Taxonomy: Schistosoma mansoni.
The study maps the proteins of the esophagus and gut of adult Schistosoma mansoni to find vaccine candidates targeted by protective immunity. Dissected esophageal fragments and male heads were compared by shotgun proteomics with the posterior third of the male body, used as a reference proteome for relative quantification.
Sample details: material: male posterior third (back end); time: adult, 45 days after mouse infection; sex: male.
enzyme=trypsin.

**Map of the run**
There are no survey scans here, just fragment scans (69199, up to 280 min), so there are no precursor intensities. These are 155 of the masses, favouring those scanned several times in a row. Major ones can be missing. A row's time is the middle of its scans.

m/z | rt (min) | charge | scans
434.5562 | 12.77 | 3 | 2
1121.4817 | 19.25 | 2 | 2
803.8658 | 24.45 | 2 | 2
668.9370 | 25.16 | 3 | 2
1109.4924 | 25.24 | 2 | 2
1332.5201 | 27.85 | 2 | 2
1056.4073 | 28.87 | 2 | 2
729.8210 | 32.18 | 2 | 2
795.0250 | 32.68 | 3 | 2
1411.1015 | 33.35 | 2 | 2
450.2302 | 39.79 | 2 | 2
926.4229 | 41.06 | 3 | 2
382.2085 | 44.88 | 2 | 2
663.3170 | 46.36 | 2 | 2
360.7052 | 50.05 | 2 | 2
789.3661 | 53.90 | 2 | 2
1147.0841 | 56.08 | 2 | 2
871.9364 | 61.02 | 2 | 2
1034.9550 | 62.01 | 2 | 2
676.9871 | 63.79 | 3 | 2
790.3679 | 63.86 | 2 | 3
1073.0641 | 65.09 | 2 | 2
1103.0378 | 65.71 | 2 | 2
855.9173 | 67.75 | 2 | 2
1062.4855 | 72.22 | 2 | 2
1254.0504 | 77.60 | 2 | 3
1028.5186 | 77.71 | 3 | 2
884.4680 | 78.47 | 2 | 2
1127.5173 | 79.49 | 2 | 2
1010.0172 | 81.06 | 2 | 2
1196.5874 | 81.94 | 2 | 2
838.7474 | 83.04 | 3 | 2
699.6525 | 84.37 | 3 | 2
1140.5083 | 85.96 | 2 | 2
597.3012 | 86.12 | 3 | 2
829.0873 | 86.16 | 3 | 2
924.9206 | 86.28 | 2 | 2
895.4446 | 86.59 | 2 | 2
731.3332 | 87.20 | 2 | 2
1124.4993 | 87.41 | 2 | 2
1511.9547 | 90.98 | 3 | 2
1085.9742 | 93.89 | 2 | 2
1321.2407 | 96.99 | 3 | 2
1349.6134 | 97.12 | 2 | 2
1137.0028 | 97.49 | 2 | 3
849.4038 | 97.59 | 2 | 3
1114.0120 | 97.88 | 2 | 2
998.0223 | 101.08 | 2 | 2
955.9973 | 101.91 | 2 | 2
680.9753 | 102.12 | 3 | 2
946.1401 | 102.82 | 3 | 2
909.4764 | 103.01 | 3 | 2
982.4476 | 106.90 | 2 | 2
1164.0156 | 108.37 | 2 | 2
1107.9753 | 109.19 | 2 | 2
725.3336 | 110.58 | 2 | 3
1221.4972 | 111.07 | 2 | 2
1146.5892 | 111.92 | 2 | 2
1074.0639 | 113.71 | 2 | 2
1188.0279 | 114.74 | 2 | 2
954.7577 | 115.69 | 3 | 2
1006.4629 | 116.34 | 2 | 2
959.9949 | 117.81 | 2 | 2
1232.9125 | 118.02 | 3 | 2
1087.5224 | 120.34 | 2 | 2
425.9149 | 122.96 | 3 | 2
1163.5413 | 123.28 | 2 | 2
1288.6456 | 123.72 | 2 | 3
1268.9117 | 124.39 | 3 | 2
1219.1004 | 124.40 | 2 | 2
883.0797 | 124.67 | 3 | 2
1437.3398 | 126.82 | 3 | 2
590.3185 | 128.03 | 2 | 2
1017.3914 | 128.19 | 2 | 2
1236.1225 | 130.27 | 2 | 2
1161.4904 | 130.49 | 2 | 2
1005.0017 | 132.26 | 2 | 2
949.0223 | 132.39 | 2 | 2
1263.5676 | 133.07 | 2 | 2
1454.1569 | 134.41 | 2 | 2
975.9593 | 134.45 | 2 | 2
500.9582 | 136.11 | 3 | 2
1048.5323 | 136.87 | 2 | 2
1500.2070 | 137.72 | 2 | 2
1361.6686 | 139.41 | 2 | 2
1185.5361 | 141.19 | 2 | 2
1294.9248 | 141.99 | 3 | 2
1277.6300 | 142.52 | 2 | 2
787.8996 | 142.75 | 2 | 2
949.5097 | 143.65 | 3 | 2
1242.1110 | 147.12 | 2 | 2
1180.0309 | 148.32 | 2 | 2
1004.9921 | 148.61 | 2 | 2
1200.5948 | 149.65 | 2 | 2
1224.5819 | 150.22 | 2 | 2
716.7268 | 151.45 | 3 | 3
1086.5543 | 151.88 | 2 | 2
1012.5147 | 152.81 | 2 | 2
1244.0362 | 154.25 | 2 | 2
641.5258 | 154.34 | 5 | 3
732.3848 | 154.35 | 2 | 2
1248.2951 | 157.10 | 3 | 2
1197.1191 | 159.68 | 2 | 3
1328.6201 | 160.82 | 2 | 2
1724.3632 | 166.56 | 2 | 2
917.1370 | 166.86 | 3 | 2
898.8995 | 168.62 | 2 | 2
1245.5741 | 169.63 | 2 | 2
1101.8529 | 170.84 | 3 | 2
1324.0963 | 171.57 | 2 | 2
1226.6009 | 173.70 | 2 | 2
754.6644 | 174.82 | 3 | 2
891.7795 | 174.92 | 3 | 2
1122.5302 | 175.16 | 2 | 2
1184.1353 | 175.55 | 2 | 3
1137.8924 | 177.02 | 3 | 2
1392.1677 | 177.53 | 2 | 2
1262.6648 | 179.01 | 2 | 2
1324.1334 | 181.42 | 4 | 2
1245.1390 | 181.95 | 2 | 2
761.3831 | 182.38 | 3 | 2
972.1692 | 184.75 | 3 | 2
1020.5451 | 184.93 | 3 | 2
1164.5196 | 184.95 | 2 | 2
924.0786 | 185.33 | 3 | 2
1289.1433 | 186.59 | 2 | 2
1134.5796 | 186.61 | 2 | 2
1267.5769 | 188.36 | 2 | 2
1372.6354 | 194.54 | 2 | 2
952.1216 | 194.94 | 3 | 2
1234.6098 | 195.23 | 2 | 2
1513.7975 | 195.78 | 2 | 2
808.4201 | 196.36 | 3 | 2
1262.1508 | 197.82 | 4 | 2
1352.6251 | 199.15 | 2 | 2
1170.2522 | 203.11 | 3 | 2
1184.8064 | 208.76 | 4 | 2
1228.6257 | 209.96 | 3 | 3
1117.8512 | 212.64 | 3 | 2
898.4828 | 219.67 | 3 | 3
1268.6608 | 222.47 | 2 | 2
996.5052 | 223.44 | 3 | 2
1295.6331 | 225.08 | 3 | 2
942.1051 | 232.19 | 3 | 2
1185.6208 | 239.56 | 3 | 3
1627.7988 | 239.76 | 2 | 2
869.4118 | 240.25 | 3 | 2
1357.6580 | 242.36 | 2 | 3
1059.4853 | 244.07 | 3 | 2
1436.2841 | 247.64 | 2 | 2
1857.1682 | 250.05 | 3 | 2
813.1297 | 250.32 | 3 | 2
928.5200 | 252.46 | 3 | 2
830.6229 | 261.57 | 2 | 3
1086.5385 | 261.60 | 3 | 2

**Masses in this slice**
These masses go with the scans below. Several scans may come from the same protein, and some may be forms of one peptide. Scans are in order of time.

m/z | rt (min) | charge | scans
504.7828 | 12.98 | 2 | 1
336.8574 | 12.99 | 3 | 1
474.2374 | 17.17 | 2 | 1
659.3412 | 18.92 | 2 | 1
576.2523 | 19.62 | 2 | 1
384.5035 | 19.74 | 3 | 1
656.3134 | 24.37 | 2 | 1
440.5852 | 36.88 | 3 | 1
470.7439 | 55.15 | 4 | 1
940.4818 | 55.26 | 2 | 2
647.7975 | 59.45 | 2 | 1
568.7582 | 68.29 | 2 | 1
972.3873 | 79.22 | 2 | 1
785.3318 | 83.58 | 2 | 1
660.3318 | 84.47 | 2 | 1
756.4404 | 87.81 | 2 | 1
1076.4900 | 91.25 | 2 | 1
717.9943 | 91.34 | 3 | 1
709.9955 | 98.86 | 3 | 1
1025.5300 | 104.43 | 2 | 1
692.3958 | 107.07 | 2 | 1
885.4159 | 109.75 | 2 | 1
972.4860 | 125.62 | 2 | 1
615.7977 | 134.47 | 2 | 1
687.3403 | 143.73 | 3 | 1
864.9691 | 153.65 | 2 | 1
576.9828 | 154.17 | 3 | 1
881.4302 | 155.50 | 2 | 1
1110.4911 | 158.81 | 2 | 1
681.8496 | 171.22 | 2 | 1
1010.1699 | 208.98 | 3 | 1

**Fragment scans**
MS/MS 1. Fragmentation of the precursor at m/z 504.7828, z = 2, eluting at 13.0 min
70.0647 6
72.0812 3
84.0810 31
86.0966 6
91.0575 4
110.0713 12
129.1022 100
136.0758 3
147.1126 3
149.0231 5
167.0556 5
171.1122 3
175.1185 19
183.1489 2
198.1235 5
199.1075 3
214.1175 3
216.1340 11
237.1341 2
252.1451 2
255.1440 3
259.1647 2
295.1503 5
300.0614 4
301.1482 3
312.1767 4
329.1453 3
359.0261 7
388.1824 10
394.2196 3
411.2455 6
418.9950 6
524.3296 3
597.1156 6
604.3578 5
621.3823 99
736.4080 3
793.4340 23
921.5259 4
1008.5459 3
Ions assigned:
m/z 175.1185: y1
m/z 312.1767: y2
m/z 411.2455: y3
m/z 524.3296: y4
m/z 621.3823: y5
m/z 736.4080: y6
m/z 793.4340: y7
m/z 921.5259: y8
m/z 216.1340: b2
m/z 388.1824: b4
m/z 295.1503: y2-NH3
m/z 394.2196: y3-NH3
m/z 604.3578: y5-NH3
m/z 198.1235: b2-H2O
m/z 199.1075: b2-NH3
m/z 255.1440: b3-H2O
m/z 237.1341: int. VH
m/z 301.1482: int. KGD
m/z 70.0647: P immonium
m/z 72.0812: V immonium
m/z 84.0810: K-NH3 immonium
m/z 86.0966: L/I immonium
m/z 110.0713: H immonium
Assignment: SKGDPIVHR
Posterior probability: 0.99
Protein: Heat shock protein 70 (Hsp70)-4, putative (C4QFX9)

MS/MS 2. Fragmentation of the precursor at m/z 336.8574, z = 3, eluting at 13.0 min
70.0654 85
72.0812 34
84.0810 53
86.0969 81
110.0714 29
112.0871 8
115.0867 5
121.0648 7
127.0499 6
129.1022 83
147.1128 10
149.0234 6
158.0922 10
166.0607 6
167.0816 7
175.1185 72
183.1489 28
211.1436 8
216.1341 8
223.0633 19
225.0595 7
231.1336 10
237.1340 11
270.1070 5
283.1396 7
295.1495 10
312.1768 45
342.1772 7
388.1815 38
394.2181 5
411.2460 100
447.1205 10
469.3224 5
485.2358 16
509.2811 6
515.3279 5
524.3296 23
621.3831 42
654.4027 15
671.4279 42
Same neutral mass as scan 1, in a different charge state and at about the same time. Shared peaks include that scan's b2, b4, y1, y2, y3, y4 and y5.
Ions assigned:
m/z 175.1185: y1
m/z 312.1768: y2
m/z 411.2460: y3
m/z 524.3296: y4
m/z 621.3831: y5
m/z 216.1341: b2
m/z 388.1815: b4
m/z 485.2358: b5
m/z 158.0922: y1-NH3
m/z 295.1495: y2-NH3
m/z 394.2181: y3-NH3
m/z 183.1489: int. PI-CO
m/z 211.1436: int. PI
m/z 237.1340: int. VH
m/z 270.1070: int. GDP
m/z 70.0654: P immonium
m/z 72.0812: V immonium
m/z 84.0810: K-NH3 immonium
m/z 86.0969: L/I immonium
m/z 110.0714: H immonium
m/z 112.0871: R-NH3 immonium
Assignment: SKGDPIVHR
Posterior probability: 0.98
Protein: Heat shock protein 70 (Hsp70)-4, putative (C4QFX9)

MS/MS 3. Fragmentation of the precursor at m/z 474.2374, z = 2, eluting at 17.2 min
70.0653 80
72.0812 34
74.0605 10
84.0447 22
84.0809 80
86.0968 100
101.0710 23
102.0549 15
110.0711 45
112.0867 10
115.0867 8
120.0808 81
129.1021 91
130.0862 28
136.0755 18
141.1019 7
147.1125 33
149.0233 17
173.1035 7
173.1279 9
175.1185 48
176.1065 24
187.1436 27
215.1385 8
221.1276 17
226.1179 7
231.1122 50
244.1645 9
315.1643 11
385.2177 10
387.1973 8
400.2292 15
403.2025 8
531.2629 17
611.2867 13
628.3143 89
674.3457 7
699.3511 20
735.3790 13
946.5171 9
Ions assigned:
m/z 175.1185: y1
m/z 403.2025: y3
m/z 531.2629: y4
m/z 628.3143: y5
m/z 699.3511: y6
m/z 611.2867: y5-NH3
m/z 231.1122: b2-H2O
m/z 221.1276: a2
m/z 70.0653: P immonium
m/z 74.0605: T immonium
m/z 84.0447: Q-NH3 immonium
m/z 101.0710: Q immonium
m/z 112.0867: R-NH3 immonium
m/z 120.0808: F immonium
Assignment: FTAPQNNR
Posterior probability: 0.99
Protein: PDZ domain-containing protein (A0A3Q0KF90)

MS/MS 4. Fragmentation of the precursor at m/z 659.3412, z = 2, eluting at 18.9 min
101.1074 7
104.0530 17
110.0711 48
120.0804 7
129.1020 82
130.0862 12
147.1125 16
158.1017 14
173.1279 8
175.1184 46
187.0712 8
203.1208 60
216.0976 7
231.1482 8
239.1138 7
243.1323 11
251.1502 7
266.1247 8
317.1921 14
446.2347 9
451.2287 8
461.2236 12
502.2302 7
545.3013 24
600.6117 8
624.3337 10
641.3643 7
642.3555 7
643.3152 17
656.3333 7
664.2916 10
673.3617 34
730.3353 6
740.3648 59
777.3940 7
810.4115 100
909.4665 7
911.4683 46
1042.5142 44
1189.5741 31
Ions assigned:
m/z 175.1184: y1
m/z 317.1921: y3
m/z 446.2347: y4
m/z 545.3013: y5
m/z 673.3617: y6
m/z 810.4115: y7
m/z 911.4683: y8
m/z 1042.5142: y9
m/z 1189.5741: y10
m/z 656.3333: y6-NH3
m/z 101.1074: a1
m/z 239.1138: int. TH
m/z 266.1247: int. HQ
m/z 104.0530: M immonium
m/z 110.0711: H immonium
m/z 120.0804: F immonium
Assignment: KFMTHQVEAAR
Posterior probability: 0.99
Protein: Heat shock protein 70 (Hsp70)-4, putative (C4QFX9)

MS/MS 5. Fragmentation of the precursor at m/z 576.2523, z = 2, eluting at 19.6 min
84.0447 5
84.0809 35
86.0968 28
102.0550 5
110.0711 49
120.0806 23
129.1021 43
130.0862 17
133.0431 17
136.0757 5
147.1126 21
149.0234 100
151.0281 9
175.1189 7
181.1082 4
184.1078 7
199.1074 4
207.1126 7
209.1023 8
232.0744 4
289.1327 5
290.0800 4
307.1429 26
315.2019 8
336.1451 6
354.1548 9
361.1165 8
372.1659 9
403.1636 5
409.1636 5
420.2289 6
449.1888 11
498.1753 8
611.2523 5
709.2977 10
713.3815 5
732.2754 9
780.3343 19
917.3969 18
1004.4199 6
Ions assigned:
m/z 147.1126: y1
m/z 307.1429: y2
m/z 420.2289: y3
m/z 709.2977: y5
m/z 780.3343: y6
m/z 917.3969: y7
m/z 1004.4199: y8
m/z 372.1659: b3
m/z 732.2754: b6
m/z 129.1021: y1-H2O
m/z 130.0862: y1-NH3
m/z 289.1327: y2-H2O
m/z 354.1548: b3-H2O
m/z 207.1126: a2
m/z 181.1082: int. HA-CO
m/z 209.1023: int. HA
m/z 232.0744: int. AC[Carbamidomethyl]
m/z 290.0800: int. C[Carbamidomethyl]E
m/z 361.1165: int. AC[Carbamidomethyl]E
m/z 403.1636: int. C[Carbamidomethyl]EL
m/z 498.1753: int. HAC[Carbamidomethyl]E
m/z 84.0447: E-H2O immonium
m/z 84.0809: K-NH3 immonium
m/z 86.0968: L/I immonium
m/z 102.0550: E immonium
m/z 110.0711: H immonium
m/z 120.0806: F immonium
m/z 133.0431: C(cam) immonium
Assignment: FSHAC[Carbamidomethyl]ELC[Carbamidomethyl]K
Posterior probability: 0.99
Protein: Putative four and A half lim domains (A0A3Q0KNU4)

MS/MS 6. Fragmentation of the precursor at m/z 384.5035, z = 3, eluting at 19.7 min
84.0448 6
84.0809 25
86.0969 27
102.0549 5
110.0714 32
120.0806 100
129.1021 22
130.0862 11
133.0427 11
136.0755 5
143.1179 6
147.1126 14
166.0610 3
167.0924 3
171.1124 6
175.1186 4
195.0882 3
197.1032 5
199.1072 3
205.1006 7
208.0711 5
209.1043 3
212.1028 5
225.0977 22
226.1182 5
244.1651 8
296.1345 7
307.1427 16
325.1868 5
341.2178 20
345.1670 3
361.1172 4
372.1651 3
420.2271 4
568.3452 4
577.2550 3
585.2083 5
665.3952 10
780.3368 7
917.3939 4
The same neutral mass as scan 5, at another charge and at about the same time. Recurring here: scan 5's b3, y1, y2, y3, y6 and y7.
Ions assigned:
m/z 147.1126: y1
m/z 307.1427: y2
m/z 420.2271: y3
m/z 780.3368: y6
m/z 917.3939: y7
m/z 372.1651: b3
m/z 129.1021: y1-H2O
m/z 130.0862: y1-NH3
m/z 197.1032: int. SH-CO
m/z 209.1043: int. HA
m/z 225.0977: int. SH
m/z 296.1345: int. SHA
m/z 361.1172: int. AC[Carbamidomethyl]E
m/z 84.0448: E-H2O immonium
m/z 84.0809: K-NH3 immonium
m/z 86.0969: L/I immonium
m/z 102.0549: E immonium
m/z 110.0714: H immonium
m/z 120.0806: F immonium
m/z 133.0427: C(cam) immonium
Assignment: FSHAC[Carbamidomethyl]ELC[Carbamidomethyl]K
Posterior probability: 0.99
Protein: Putative four and A half lim domains (A0A3Q0KNU4)

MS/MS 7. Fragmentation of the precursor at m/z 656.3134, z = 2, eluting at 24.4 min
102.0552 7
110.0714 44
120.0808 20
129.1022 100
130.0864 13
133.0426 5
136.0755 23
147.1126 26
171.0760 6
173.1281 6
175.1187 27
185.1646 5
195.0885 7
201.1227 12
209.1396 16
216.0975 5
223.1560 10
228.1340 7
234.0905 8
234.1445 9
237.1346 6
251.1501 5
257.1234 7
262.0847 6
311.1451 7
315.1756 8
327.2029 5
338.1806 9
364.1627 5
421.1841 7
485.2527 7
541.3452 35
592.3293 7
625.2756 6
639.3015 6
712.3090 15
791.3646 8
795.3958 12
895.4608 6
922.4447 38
Ions assigned:
m/z 147.1126: y1
m/z 364.1627: y3
m/z 421.1841: y4
m/z 625.2756: y6
m/z 712.3090: y7
m/z 922.4447: y9
m/z 262.0847: b2
m/z 129.1022: y1-H2O
m/z 130.0864: y1-NH3
m/z 133.0426: a1
m/z 234.0905: a2
m/z 327.2029: int. TKP
m/z 120.0808: F immonium
Assignment: C[Carbamidomethyl]TKPISGFGGC[Carbamidomethyl]K
Posterior probability: 0.99
Protein: Putative four and A half lim domains (A0A3Q0KNU4)

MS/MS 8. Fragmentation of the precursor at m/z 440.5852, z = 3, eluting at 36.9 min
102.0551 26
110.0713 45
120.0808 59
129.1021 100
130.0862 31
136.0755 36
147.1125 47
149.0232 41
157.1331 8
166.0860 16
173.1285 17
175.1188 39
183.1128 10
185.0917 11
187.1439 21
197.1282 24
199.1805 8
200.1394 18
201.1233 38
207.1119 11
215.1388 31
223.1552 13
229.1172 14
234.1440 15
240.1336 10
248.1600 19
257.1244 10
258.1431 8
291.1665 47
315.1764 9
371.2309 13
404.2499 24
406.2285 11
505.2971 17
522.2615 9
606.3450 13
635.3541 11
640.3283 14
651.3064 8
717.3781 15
Ions assigned:
m/z 147.1125: y1
m/z 234.1440: y2
m/z 291.1665: y3
m/z 404.2499: y4
m/z 505.2971: y5
m/z 606.3450: y6
m/z 371.2309: b3
m/z 129.1021: y1-H2O
m/z 130.0862: y1-NH3
m/z 717.3781: y7-H2O
m/z 240.1336: int. IGS-H2O
m/z 258.1431: int. IGS
m/z 102.0551: E immonium
Assignment: LKEITETTIGSK
Posterior probability: 0.99
Protein: Heat shock protein 70 (Hsp70)-4, putative (C4QFX9)

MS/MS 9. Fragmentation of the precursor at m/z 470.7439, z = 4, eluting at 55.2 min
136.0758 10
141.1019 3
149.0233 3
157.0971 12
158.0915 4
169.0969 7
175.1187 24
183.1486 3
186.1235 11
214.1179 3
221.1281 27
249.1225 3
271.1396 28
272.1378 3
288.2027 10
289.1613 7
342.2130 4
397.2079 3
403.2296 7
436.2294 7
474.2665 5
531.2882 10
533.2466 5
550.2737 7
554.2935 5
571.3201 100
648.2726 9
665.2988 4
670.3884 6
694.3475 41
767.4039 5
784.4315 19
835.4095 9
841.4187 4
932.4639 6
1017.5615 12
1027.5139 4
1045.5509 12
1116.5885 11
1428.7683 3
Ions assigned:
m/z 175.1187: y1
m/z 289.1613: y2
m/z 436.2294: y3
m/z 550.2737: y4
m/z 665.2988: y5
m/z 1428.7683: y12
m/z 835.4095: b7
m/z 932.4639: b8
m/z 1045.5509: b9
m/z 1116.5885: b10
m/z 272.1378: y2-NH3
m/z 533.2466: y4-NH3
m/z 648.2726: y5-NH3
m/z 158.0915: a2
m/z 1017.5615: a9
Assignment: ANEHLNRPLAVDNFNR
Posterior probability: 0.99
Protein: Heat shock protein 70 (Hsp70)-4, putative (C4QFX9)
Apparently also in the isolation window: GVNVPALDR/2 at m/z 470.76, with b2 157.0971, b3 271.1396, y3 403.2296, y4 474.2665, y5 571.3201, y6 670.3884, y7 784.4315

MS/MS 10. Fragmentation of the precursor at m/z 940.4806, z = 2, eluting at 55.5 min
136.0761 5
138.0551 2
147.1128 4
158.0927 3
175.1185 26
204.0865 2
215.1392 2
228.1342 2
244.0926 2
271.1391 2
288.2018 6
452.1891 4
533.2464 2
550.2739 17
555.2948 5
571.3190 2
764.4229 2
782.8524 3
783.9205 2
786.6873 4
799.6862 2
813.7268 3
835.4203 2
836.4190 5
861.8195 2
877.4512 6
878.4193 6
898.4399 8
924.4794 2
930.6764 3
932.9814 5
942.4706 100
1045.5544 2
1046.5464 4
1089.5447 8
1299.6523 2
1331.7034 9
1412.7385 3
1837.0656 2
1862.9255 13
Same neutral mass as scan 9, at another charge and at about the same time. Shared peaks include that scan's b7, b9, y1 and y4.
Ions assigned:
m/z 175.1185: y1
m/z 550.2739: y4
m/z 452.1891: b4
m/z 835.4203: b7
m/z 1045.5544: b9
m/z 533.2464: y4-NH3
m/z 158.0927: a2
Assignment: ANEHLNRPLAVDNFNR
Posterior probability: 0.90
Protein: Heat shock protein 70 (Hsp70)-4, putative (C4QFX9)

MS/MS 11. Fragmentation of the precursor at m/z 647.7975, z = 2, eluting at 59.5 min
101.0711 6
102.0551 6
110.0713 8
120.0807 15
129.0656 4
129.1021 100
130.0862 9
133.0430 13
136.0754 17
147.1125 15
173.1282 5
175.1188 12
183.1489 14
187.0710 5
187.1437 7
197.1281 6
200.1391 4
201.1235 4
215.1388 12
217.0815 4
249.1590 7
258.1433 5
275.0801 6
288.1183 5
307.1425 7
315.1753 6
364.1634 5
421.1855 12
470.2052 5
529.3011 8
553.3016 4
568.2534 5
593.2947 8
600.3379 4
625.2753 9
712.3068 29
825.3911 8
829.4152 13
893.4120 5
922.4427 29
Compared with scan 7, this peptide measures about 17.03 Da lighter. Recurring here: scan 7's y1, y3, y4, y6, y7 and y9.
Ions assigned:
m/z 147.1125: y1
m/z 307.1425: y2
m/z 364.1634: y3
m/z 421.1855: y4
m/z 568.2534: y5
m/z 625.2753: y6
m/z 712.3068: y7
m/z 825.3911: y8
m/z 922.4427: y9
m/z 470.2052: b4
m/z 129.1021: y1-H2O
m/z 130.0862: y1-NH3
m/z 258.1433: int. ISG
m/z 275.0801: int. GGC[Carbamidomethyl]
m/z 120.0807: F immonium
m/z 133.0430: C(cam) immonium
Assignment: C[Pyro-carbamidomethyl]TKPISGFGGC[Carbamidomethyl]K
Posterior probability: 0.70
Protein: Putative four and A half lim domains (A0A3Q0KNU4), if the peptide is right

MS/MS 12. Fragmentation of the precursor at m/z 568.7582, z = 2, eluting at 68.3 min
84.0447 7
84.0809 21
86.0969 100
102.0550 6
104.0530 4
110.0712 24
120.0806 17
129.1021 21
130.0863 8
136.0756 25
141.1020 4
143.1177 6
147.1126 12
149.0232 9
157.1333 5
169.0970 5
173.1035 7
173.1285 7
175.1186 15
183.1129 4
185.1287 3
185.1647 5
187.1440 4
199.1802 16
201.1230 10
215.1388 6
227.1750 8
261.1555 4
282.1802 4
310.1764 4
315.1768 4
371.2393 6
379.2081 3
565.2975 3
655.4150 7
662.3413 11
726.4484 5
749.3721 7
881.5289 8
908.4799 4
Ions assigned:
m/z 175.1186: y1
m/z 379.2081: y3
m/z 662.3413: y5
m/z 749.3721: y6
m/z 120.0806: F immonium
Assignment: ASNDSPWGFR
Posterior probability: 0.90
Protein: PDZ domain-containing protein (A0A3Q0KF90)

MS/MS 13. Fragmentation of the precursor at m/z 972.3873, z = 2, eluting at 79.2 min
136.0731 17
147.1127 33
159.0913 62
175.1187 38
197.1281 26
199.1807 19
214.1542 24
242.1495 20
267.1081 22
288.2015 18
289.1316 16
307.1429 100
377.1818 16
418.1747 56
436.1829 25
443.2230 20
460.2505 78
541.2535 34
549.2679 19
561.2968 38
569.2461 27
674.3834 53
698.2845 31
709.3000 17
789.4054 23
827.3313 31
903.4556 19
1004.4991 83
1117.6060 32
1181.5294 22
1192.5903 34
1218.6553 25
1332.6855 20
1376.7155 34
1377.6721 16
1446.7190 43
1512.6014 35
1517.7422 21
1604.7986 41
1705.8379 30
Ions assigned:
m/z 147.1127: y1
m/z 307.1429: y2
m/z 436.1829: y3
m/z 549.2679: y4
m/z 709.3000: y5
m/z 1512.6014: y11
m/z 569.2461: b5
m/z 698.2845: b6
m/z 827.3313: b7
m/z 289.1316: y2-H2O
m/z 418.1747: y3-H2O
m/z 541.2535: a5
m/z 159.0913: W immonium
Assignment: GSTWHEEC[Carbamidomethyl]FTC[Carbamidomethyl]IEC[Carbamidomethyl]K
Posterior probability: 0.99
Protein: Putative four and A half lim domains (A0A3Q0KNU4)

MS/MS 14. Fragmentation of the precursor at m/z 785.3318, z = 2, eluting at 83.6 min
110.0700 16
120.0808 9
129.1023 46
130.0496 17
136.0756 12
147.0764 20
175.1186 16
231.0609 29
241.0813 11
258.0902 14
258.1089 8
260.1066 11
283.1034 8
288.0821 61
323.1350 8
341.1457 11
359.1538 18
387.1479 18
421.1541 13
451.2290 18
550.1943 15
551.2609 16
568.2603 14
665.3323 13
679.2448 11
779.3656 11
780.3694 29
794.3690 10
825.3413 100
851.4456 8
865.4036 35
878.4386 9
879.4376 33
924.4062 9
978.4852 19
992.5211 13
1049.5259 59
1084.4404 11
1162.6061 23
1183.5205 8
Ions assigned:
m/z 568.2603: y4
m/z 825.3413: y6
m/z 924.4062: y7
m/z 1084.4404: y8
m/z 1183.5205: y9
m/z 231.0609: b2
m/z 288.0821: b3
m/z 387.1479: b4
m/z 129.1023: y1-H2O
m/z 359.1538: a4
m/z 421.1541: int. PC[Carbamidomethyl]Y
m/z 550.1943: int. PC[Carbamidomethyl]YE
m/z 136.0756: Y immonium
Assignment: DDGVVC[Carbamidomethyl]VPC[Carbamidomethyl]YEEK
Posterior probability: 0.99
Protein: Putative four and A half lim domains (A0A3Q0KNU4)

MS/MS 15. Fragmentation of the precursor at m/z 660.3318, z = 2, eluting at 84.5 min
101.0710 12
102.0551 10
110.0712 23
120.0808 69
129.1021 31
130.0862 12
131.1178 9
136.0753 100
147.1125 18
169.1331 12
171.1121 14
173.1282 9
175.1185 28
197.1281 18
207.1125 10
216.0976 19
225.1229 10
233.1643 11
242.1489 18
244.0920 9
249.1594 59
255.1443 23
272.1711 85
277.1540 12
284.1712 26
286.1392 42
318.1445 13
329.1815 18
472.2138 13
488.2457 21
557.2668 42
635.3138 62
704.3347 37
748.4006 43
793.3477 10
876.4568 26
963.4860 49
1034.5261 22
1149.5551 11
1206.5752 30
Ions assigned:
m/z 175.1185: y1
m/z 272.1711: y2
m/z 488.2457: y4
m/z 635.3138: y5
m/z 748.4006: y6
m/z 876.4568: y7
m/z 963.4860: y8
m/z 1034.5261: y9
m/z 1149.5551: y10
m/z 1206.5752: y11
m/z 171.1121: b2
m/z 286.1392: b3
m/z 255.1443: y2-NH3
m/z 216.0976: int. SQ
m/z 242.1489: int. QI
m/z 244.0920: int. GDA
m/z 329.1815: int. SQI
m/z 101.0710: Q immonium
m/z 102.0551: E immonium
m/z 120.0808: F immonium
Assignment: IGDASQIFSEPR
Posterior probability: 0.99
Protein: Heat shock protein 70 (Hsp70)-4, putative (C4QFX9)

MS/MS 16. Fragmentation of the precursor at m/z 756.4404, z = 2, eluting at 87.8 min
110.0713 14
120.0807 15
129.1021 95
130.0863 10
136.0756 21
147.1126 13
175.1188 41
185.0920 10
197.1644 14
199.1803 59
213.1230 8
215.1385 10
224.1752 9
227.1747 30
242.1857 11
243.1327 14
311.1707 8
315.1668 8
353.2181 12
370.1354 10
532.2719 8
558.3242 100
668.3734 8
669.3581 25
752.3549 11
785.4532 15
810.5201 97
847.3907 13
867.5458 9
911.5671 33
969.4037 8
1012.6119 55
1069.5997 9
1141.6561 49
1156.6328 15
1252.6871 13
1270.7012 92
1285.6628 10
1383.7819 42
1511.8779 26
Ions assigned:
m/z 175.1188: y1
m/z 810.5201: y7
m/z 911.5671: y8
m/z 1012.6119: y9
m/z 1141.6561: y10
m/z 1270.7012: y11
m/z 1383.7819: y12
m/z 242.1857: b2
m/z 1252.6871: y11-H2O
m/z 224.1752: b2-H2O
m/z 353.2181: b3-H2O
m/z 1511.8779: parent
m/z 215.1385: int. LE-CO
m/z 243.1327: int. LE
m/z 311.1707: int. PVN
Assignment: KLEETTPVNIVLR
Posterior probability: 0.99
Protein: PDZ domain-containing protein (A0A3Q0KF90)
Apparently also in the isolation window: LLESGGGLVQPGGSLK/2 at m/z 756.43, with y1 147.1126, b2 227.1747, y6 558.3242, y8 785.4532, y12 1069.5997, y13 1156.6328

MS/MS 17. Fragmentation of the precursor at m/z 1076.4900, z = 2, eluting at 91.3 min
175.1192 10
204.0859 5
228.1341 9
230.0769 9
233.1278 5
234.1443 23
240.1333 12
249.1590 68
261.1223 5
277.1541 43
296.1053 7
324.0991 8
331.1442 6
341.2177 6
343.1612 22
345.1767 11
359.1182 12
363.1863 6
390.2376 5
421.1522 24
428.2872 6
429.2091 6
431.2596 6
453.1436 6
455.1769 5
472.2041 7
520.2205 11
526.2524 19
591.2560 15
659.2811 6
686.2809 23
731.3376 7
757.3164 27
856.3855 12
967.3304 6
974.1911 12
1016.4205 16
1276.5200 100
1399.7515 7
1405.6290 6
Ions assigned:
m/z 234.1443: y2
m/z 363.1863: y3
m/z 526.2524: y4
m/z 686.2809: y5
m/z 757.3164: y6
m/z 856.3855: y7
m/z 1016.4205: y8
m/z 1276.5200: y10
m/z 277.1541: b2
m/z 390.2376: b3
m/z 345.1767: y3-H2O
m/z 249.1590: a2
m/z 228.1341: int. LN
m/z 230.0769: int. ND
m/z 233.1278: int. PY-CO
m/z 261.1223: int. PY
m/z 296.1053: int. YC[Carbamidomethyl]-CO
m/z 324.0991: int. YC[Carbamidomethyl]
m/z 331.1442: int. C[Carbamidomethyl]VA
m/z 341.2177: int. ILN
m/z 343.1612: int. LND
m/z 359.1182: int. NDE
m/z 421.1522: int. PYC[Carbamidomethyl]
m/z 453.1436: int. C[Carbamidomethyl]YE
m/z 472.2041: int. LNDE
m/z 520.2205: int. PYC[Carbamidomethyl]V
m/z 591.2560: int. PYC[Carbamidomethyl]VA
Assignment: YILNDEKPYC[Carbamidomethyl]VAC[Carbamidomethyl]YESK
Posterior probability: 0.99
Protein: Putative four and A half lim domains (A0A3Q0KNU4)

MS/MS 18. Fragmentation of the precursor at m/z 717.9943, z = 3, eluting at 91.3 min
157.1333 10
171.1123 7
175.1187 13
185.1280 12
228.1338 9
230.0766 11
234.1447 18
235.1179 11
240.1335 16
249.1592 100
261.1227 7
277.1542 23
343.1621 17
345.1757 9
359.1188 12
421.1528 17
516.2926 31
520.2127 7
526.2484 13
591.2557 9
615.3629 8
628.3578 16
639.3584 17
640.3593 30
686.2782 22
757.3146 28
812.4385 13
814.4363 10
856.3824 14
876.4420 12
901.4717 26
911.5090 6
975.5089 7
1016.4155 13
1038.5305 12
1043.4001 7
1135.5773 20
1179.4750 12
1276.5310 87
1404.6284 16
The same neutral mass as scan 17, in a different charge state and at about the same time. The peaks in common include scan 17's b2, y2, y4, y5, y6, y7, y8 and y10.
Ions assigned:
m/z 234.1447: y2
m/z 526.2484: y4
m/z 686.2782: y5
m/z 757.3146: y6
m/z 856.3824: y7
m/z 1016.4155: y8
m/z 1179.4750: y9
m/z 1276.5310: y10
m/z 1404.6284: y11
m/z 277.1542: b2
m/z 876.4420: b7
m/z 345.1757: y3-H2O
m/z 249.1592: a2
m/z 171.1123: int. VA
m/z 228.1338: int. LN
m/z 230.0766: int. ND
m/z 261.1227: int. PY
m/z 343.1621: int. LND
m/z 359.1188: int. NDE
m/z 421.1528: int. PYC[Carbamidomethyl]
m/z 591.2557: int. PYC[Carbamidomethyl]VA
Assignment: YILNDEKPYC[Carbamidomethyl]VAC[Carbamidomethyl]YESK
Posterior probability: 0.99
Protein: Putative four and A half lim domains (A0A3Q0KNU4)

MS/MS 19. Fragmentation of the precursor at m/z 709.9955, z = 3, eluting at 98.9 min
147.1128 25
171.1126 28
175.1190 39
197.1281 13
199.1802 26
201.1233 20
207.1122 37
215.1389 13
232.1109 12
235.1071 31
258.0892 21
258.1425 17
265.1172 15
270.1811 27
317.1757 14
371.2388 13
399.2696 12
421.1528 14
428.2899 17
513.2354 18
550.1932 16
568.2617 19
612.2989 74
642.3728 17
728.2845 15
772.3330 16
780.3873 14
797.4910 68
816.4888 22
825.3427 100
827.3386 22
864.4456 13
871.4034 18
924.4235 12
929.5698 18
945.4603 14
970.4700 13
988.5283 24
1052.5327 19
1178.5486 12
Compared with scan 14, this peptide measures about 558.32 Da heavier. The peaks in common include that scan's y4, y6 and y7. Shifted by that mass: that scan's b4 to 945.4603 (b9 here).
Ions assigned:
m/z 147.1128: y1
m/z 568.2617: y4
m/z 728.2845: y5
m/z 825.3427: y6
m/z 924.4235: y7
m/z 235.1071: b2
m/z 945.4603: b9
m/z 258.1425: y2-H2O
m/z 207.1122: a2
m/z 421.1528: int. PC[Carbamidomethyl]Y
m/z 550.1932: int. PC[Carbamidomethyl]YE
m/z 612.2989: int. PKDDGV
Assignment: SFVPKDDGVVC[Carbamidomethyl]VPC[Carbamidomethyl]YEEK
Posterior probability: 0.90
Protein: Putative four and A half lim domains (A0A3Q0KNU4)

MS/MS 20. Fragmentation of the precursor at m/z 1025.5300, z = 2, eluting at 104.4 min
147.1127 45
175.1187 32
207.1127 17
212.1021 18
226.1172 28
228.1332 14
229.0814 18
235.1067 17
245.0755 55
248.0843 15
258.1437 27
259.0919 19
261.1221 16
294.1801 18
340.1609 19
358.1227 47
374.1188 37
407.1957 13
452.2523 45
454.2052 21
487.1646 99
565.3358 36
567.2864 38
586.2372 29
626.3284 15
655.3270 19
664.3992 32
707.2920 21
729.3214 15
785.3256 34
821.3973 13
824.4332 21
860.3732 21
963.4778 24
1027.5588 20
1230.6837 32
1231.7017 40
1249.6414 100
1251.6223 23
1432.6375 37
Ions assigned:
m/z 147.1127: y1
m/z 294.1801: y2
m/z 452.2523: y4
m/z 565.3358: y5
m/z 664.3992: y6
m/z 1230.6837: y11
m/z 235.1067: b2
m/z 707.2920: b6
m/z 207.1127: a2
m/z 340.1609: int. PNQ
m/z 454.2052: int. PNQN
m/z 567.2864: int. PNQNI
Assignment: YANKDDLPNQNIVIGTFK
Posterior probability: 0.90
Protein: Heat shock protein 70 (Hsp70)-4, putative (C4QFX9)

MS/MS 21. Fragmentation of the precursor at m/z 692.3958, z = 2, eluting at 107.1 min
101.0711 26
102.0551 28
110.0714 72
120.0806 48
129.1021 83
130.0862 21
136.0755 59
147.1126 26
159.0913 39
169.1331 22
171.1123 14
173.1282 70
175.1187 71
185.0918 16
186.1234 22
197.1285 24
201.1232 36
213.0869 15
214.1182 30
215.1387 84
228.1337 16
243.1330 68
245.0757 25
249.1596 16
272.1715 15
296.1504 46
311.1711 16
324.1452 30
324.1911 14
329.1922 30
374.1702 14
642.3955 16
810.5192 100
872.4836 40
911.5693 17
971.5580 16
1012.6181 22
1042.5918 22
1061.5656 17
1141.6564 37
Relative to scan 16, this peptide measures about 128.09 Da lighter. The peaks in common include scan 16's y1, y7, y8, y9 and y10.
Ions assigned:
m/z 175.1187: y1
m/z 810.5192: y7
m/z 911.5693: y8
m/z 1012.6181: y9
m/z 1141.6564: y10
m/z 243.1330: b2
m/z 215.1387: a2
m/z 311.1711: int. PVN
m/z 102.0551: E immonium
Assignment: LEETTPVNIVLR
Posterior probability: 0.90
Protein: PDZ domain-containing protein (A0A3Q0KF90)

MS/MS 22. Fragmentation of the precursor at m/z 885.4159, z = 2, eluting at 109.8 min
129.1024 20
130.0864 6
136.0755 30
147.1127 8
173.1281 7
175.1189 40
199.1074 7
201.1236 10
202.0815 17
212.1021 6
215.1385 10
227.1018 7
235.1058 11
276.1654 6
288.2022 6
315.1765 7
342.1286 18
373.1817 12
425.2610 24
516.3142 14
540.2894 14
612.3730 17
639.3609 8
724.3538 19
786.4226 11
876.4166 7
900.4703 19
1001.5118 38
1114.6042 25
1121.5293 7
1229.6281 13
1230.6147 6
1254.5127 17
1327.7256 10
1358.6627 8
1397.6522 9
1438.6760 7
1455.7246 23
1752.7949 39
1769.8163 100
Ions assigned:
m/z 175.1189: y1
m/z 516.3142: y4
m/z 373.1817: b3
Assignment: RTDFEELC[Carbamidomethyl]SDLVER as its M+1 isotope
Posterior probability: 0.50
Protein: Heat shock protein 70 (Hsp70)-4, putative (C4QFX9), if the peptide is right

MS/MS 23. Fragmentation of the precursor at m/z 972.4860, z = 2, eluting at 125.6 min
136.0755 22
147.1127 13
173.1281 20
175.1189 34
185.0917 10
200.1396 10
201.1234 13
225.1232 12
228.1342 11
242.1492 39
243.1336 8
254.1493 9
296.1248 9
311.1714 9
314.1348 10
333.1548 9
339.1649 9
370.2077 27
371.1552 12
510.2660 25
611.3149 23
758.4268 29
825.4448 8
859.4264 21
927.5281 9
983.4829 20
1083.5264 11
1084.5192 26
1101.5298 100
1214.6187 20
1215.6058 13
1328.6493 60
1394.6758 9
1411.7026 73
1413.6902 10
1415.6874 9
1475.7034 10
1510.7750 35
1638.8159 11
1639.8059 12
Ions assigned:
m/z 175.1189: y1
m/z 510.2660: y4
m/z 611.3149: y5
m/z 859.4264: y7
m/z 1101.5298: y9
m/z 1214.6187: y10
m/z 1328.6493: y11
m/z 1475.7034: y12
m/z 242.1492: b2
m/z 370.2077: b3
m/z 1083.5264: y9-H2O
m/z 1411.7026: y12-CH4SO
m/z 1638.8159: y14-CH4SO
m/z 225.1232: b2-NH3
m/z 200.1396: int. QV-CO
m/z 228.1342: int. QV
m/z 1639.8059: y14-CH4SO iso1
Assignment: LQQVM[Oxidation]NIQNTFTSFTR
Posterior probability: 0.99
Protein: Heat shock protein 70 (Hsp70)-4, putative (C4QFX9)

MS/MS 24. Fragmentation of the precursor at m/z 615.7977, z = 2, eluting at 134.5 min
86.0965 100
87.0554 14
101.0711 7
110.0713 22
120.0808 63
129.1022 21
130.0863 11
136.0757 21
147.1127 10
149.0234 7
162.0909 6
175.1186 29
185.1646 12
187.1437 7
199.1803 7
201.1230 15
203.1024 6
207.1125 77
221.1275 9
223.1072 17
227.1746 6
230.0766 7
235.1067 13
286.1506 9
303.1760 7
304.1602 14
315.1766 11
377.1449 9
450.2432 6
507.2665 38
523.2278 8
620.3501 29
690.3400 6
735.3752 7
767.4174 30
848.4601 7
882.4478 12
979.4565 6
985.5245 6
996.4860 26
Ions assigned:
m/z 175.1186: y1
m/z 303.1760: y3
m/z 450.2432: y4
m/z 507.2665: y5
m/z 620.3501: y6
m/z 767.4174: y7
m/z 882.4478: y8
m/z 996.4860: y9
m/z 235.1067: b2
m/z 286.1506: y3-NH3
m/z 979.4565: y9-NH3
m/z 207.1125: a2
m/z 230.0766: int. ND
m/z 377.1449: int. FND
m/z 86.0965: L/I immonium
m/z 87.0554: N immonium
m/z 120.0808: F immonium
Assignment: SFNDFLGFGAR
Posterior probability: 0.99
Protein: PRA1 family protein (G4VBX1)

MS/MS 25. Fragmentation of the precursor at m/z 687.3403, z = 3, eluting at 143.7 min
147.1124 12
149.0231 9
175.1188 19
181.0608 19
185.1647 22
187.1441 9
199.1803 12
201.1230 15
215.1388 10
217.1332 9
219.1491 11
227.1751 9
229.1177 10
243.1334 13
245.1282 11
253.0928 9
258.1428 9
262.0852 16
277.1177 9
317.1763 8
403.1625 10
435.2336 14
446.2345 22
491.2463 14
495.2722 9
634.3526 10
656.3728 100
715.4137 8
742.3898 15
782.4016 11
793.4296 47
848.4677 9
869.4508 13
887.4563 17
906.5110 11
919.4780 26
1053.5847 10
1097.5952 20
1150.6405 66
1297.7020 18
Ions assigned:
m/z 175.1188: y1
m/z 446.2345: y4
m/z 656.3728: y6
m/z 793.4296: y7
m/z 906.5110: y8
m/z 1053.5847: y9
m/z 1150.6405: y10
m/z 1297.7020: y11
m/z 262.0852: b2
m/z 201.1230: int. EV-CO
m/z 215.1388: int. IE-CO
m/z 217.1332: int. FP-CO
m/z 229.1177: int. EV
m/z 243.1334: int. IE
m/z 245.1282: int. FP
m/z 403.1625: int. C[Carbamidomethyl]IE
m/z 495.2722: int. PFLH
Assignment: NM[Oxidation]C[Carbamidomethyl]IEVFPFLHPIPSSR
Posterior probability: 0.99
Protein: Heat shock protein 70 (Hsp70)-4, putative (C4QFX9)

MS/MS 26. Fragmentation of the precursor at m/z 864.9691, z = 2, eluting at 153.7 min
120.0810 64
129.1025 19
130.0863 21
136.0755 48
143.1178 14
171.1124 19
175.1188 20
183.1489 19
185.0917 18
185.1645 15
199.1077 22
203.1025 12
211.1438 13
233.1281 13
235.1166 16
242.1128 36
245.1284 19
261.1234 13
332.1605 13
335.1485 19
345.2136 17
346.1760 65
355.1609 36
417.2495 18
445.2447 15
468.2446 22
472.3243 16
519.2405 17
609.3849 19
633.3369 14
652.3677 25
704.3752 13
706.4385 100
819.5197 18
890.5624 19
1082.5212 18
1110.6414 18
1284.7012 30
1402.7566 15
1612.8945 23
Ions assigned:
m/z 633.3369: y5
m/z 704.3752: y6
m/z 1284.7012: y11
m/z 199.1077: b2
m/z 346.1760: b3
m/z 445.2447: b4
m/z 129.1025: y1-H2O
m/z 130.0863: y1-NH3
m/z 171.1124: a2
m/z 417.2495: a4
m/z 355.1609: int. PEQ
m/z 468.2446: int. PEQI
m/z 652.3677: int. PEQILA
m/z 120.0810: F immonium
Assignment: TPFVPEQILAIQMNK
Posterior probability: 0.90
Protein: Heat shock protein 70 (Hsp70)-4, putative (C4QFX9)

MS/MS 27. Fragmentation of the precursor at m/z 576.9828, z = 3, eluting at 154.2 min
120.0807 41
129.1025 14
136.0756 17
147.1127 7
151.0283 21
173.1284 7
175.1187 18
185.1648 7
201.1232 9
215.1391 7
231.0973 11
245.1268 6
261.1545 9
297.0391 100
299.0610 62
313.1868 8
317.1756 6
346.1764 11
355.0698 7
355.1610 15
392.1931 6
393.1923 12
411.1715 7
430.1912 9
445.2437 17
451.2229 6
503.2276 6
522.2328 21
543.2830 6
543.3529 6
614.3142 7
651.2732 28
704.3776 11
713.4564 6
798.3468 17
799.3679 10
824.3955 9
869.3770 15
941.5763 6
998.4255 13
The same neutral mass as scan 26, in a different charge state. Recurring here: that scan's b3, b4 and y6.
Ions assigned:
m/z 147.1127: y1
m/z 261.1545: y2
m/z 392.1931: y3
m/z 317.1756: y5²⁺
m/z 704.3776: y6
m/z 346.1764: b3
m/z 445.2437: b4
m/z 129.1025: y1-H2O
m/z 503.2276: y4-NH3
m/z 120.0807: F immonium
Assignment: TPFVPEQILAIQMNK
Posterior probability: 0.99
Protein: Heat shock protein 70 (Hsp70)-4, putative (C4QFX9)

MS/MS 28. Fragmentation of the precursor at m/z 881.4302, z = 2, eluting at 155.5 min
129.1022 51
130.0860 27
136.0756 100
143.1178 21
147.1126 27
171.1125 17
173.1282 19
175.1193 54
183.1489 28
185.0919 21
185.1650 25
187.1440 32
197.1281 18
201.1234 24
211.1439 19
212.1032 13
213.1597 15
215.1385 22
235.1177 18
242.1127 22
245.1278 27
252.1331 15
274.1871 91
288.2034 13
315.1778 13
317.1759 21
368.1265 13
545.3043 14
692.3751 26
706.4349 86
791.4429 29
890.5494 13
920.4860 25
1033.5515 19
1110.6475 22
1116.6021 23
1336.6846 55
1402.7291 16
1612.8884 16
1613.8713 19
Ions assigned:
m/z 175.1193: y1
m/z 274.1871: y2
m/z 545.3043: y5
m/z 692.3751: y6
m/z 791.4429: y7
m/z 920.4860: y8
m/z 215.1385: b2
m/z 1116.6021: y10-CH4SO
m/z 1336.6846: y12-CH4SO
m/z 197.1281: b2-H2O
m/z 187.1440: a2
m/z 368.1265: int. M[Oxidation]GY
m/z 136.0756: Y immonium
Assignment: TLM[Oxidation]GYM[Oxidation]LEVFGVDVR
Posterior probability: 0.99
Protein: PRA1 family protein (G4VBX1)

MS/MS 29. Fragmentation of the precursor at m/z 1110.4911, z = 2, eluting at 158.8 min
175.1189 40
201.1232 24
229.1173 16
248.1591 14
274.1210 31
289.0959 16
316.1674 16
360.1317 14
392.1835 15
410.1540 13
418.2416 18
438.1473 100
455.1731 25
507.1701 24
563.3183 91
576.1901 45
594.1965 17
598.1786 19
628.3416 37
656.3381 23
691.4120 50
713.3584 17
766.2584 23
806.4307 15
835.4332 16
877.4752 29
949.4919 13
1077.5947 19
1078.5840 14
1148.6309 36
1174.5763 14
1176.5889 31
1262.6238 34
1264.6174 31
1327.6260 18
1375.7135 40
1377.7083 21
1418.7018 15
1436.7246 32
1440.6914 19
Ions assigned:
m/z 248.1591: y2
m/z 563.3183: y5
m/z 691.4120: y6
m/z 877.4752: y8
m/z 1077.5947: y10
m/z 1148.6309: y11
m/z 1436.7246: y13
m/z 438.1473: b3
m/z 598.1786: b4
m/z 1418.7018: y13-H2O
m/z 410.1540: a3
m/z 201.1232: int. SL
m/z 289.0959: int. C[Carbamidomethyl]Q
m/z 316.1674: int. PFA
m/z 360.1317: int. C[Carbamidomethyl]QA
m/z 455.1731: int. FFC[Carbamidomethyl]
m/z 507.1701: int. C[Carbamidomethyl]SVC[Carbamidomethyl]
Assignment: C[Pyro-carbamidomethyl]FFC[Carbamidomethyl]SVC[Carbamidomethyl]QASLADKPFATK
Posterior probability: 0.70
Protein: Putative four and A half lim domains (A0A3Q0KNU4), if the peptide is right

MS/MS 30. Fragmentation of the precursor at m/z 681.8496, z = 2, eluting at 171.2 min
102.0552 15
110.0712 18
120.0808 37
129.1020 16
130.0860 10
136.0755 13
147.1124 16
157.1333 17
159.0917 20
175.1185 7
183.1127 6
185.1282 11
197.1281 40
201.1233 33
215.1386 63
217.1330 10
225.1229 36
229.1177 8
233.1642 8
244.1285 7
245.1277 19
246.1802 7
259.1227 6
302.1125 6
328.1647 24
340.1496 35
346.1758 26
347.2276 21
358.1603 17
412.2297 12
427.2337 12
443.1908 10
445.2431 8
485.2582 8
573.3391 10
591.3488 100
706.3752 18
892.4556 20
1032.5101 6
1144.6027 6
Ions assigned:
m/z 147.1124: y1
m/z 246.1802: y2
m/z 347.2276: y3
m/z 591.3488: y5
m/z 706.3752: y6
m/z 892.4556: y7
m/z 358.1603: b3
m/z 129.1020: y1-H2O
m/z 130.0860: y1-NH3
m/z 573.3391: y5-H2O
m/z 225.1229: b2-H2O
m/z 340.1496: b3-H2O
m/z 102.0552: a1
m/z 215.1386: a2
m/z 183.1127: int. TV-H2O
m/z 201.1233: int. TV
m/z 217.1330: int. PF-CO
m/z 229.1177: int. LD
m/z 245.1277: int. PF
m/z 302.1125: int. WD
m/z 328.1647: int. PFT-H2O
m/z 346.1758: int. PFT
m/z 445.2431: int. PFTV
m/z 120.0808: F immonium
m/z 159.0917: W immonium
Assignment: ELDIWDPFTVK
Posterior probability: 0.75

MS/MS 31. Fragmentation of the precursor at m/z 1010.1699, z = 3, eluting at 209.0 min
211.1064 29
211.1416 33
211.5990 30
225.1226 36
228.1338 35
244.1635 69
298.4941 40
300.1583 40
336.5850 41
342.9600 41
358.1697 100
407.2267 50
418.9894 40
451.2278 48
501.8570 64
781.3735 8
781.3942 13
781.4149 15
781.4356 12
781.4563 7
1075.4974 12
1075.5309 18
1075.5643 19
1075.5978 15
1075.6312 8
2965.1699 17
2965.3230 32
Ions assigned: none
Assignment: no peptide assigned

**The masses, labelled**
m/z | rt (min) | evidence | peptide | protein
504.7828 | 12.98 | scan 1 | SKGDPIVHR | Heat shock protein 70 (Hsp70)-4, putative (C4QFX9)
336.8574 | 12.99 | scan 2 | SKGDPIVHR | Heat shock protein 70 (Hsp70)-4, putative (C4QFX9)
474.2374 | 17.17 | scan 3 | FTAPQNNR | PDZ domain-containing protein (A0A3Q0KF90)
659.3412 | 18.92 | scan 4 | KFMTHQVEAAR | Heat shock protein 70 (Hsp70)-4, putative (C4QFX9)
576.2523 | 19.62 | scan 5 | FSHAC[Carbamidomethyl]ELC[Carbamidomethyl]K | Putative four and A half lim domains (A0A3Q0KNU4)
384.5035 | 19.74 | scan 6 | FSHAC[Carbamidomethyl]ELC[Carbamidomethyl]K | Putative four and A half lim domains (A0A3Q0KNU4)
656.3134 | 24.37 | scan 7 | C[Carbamidomethyl]TKPISGFGGC[Carbamidomethyl]K | Putative four and A half lim domains (A0A3Q0KNU4)
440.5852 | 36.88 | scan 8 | LKEITETTIGSK | Heat shock protein 70 (Hsp70)-4, putative (C4QFX9)
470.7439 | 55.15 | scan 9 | ANEHLNRPLAVDNFNR | Heat shock protein 70 (Hsp70)-4, putative (C4QFX9)
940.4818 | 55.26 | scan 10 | ANEHLNRPLAVDNFNR | Heat shock protein 70 (Hsp70)-4, putative (C4QFX9)
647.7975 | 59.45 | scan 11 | C[Pyro-carbamidomethyl]TKPISGFGGC[Carbamidomethyl]K (uncertain) | Putative four and A half lim domains (A0A3Q0KNU4), if the peptide is right
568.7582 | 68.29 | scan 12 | ASNDSPWGFR | PDZ domain-containing protein (A0A3Q0KF90)
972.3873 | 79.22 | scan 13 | GSTWHEEC[Carbamidomethyl]FTC[Carbamidomethyl]IEC[Carbamidomethyl]K | Putative four and A half lim domains (A0A3Q0KNU4)
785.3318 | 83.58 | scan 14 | DDGVVC[Carbamidomethyl]VPC[Carbamidomethyl]YEEK | Putative four and A half lim domains (A0A3Q0KNU4)
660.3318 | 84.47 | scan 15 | IGDASQIFSEPR | Heat shock protein 70 (Hsp70)-4, putative (C4QFX9)
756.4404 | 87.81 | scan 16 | KLEETTPVNIVLR | PDZ domain-containing protein (A0A3Q0KF90)
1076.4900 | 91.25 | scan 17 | YILNDEKPYC[Carbamidomethyl]VAC[Carbamidomethyl]YESK | Putative four and A half lim domains (A0A3Q0KNU4)
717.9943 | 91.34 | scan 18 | YILNDEKPYC[Carbamidomethyl]VAC[Carbamidomethyl]YESK | Putative four and A half lim domains (A0A3Q0KNU4)
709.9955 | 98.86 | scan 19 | SFVPKDDGVVC[Carbamidomethyl]VPC[Carbamidomethyl]YEEK | Putative four and A half lim domains (A0A3Q0KNU4)
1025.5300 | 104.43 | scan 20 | YANKDDLPNQNIVIGTFK | Heat shock protein 70 (Hsp70)-4, putative (C4QFX9)
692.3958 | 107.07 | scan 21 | LEETTPVNIVLR | PDZ domain-containing protein (A0A3Q0KF90)
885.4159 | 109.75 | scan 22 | RTDFEELC[Carbamidomethyl]SDLVER as its M+1 isotope (uncertain) | Heat shock protein 70 (Hsp70)-4, putative (C4QFX9), if the peptide is right
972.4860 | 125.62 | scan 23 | LQQVM[Oxidation]NIQNTFTSFTR | Heat shock protein 70 (Hsp70)-4, putative (C4QFX9)
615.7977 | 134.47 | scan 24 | SFNDFLGFGAR | PRA1 family protein (G4VBX1)
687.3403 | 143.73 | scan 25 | NM[Oxidation]C[Carbamidomethyl]IEVFPFLHPIPSSR | Heat shock protein 70 (Hsp70)-4, putative (C4QFX9)
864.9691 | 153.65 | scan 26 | TPFVPEQILAIQMNK | Heat shock protein 70 (Hsp70)-4, putative (C4QFX9)
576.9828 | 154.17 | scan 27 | TPFVPEQILAIQMNK | Heat shock protein 70 (Hsp70)-4, putative (C4QFX9)
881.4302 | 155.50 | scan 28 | TLM[Oxidation]GYM[Oxidation]LEVFGVDVR | PRA1 family protein (G4VBX1)
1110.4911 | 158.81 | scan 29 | C[Pyro-carbamidomethyl]FFC[Carbamidomethyl]SVC[Carbamidomethyl]QASLADKPFATK (uncertain) | Putative four and A half lim domains (A0A3Q0KNU4), if the peptide is right
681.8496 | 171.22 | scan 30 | ELDIWDPFTVK (uncertain) | -
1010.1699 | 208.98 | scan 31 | unknown | -

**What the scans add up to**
- Scans 1, 2, 4, 8, 9, 10, 15, 20, 23, 25, 26 and 27: 9 peptides of Heat shock protein 70 (Hsp70)-4, putative (C4QFX9). These scans cover residues 56-71, 87-97, 112-138, 433-449, 465-494 and 689-713 of its 847 residues. Scan 22 may belong here too.
- Scans 3, 12, 16 and 21: 4 peptides of PDZ domain-containing protein (A0A3Q0KF90). These scans cover residues 84-96, 98-107 and 189-196 of its 197 residues.
- Scans 5, 6, 7, 13, 14, 17, 18 and 19: 6 peptides of Putative four and A half lim domains (A0A3Q0KNU4). These scans cover residues 27-52, 127-141, 148-165 and 232-243 of its 285 residues. Scans 11 and 29 may belong here too.
- Scans 24 and 28: 2 peptides of PRA1 family protein (G4VBX1). These scans cover residues 8-18 and 153-167 of its 173 residues.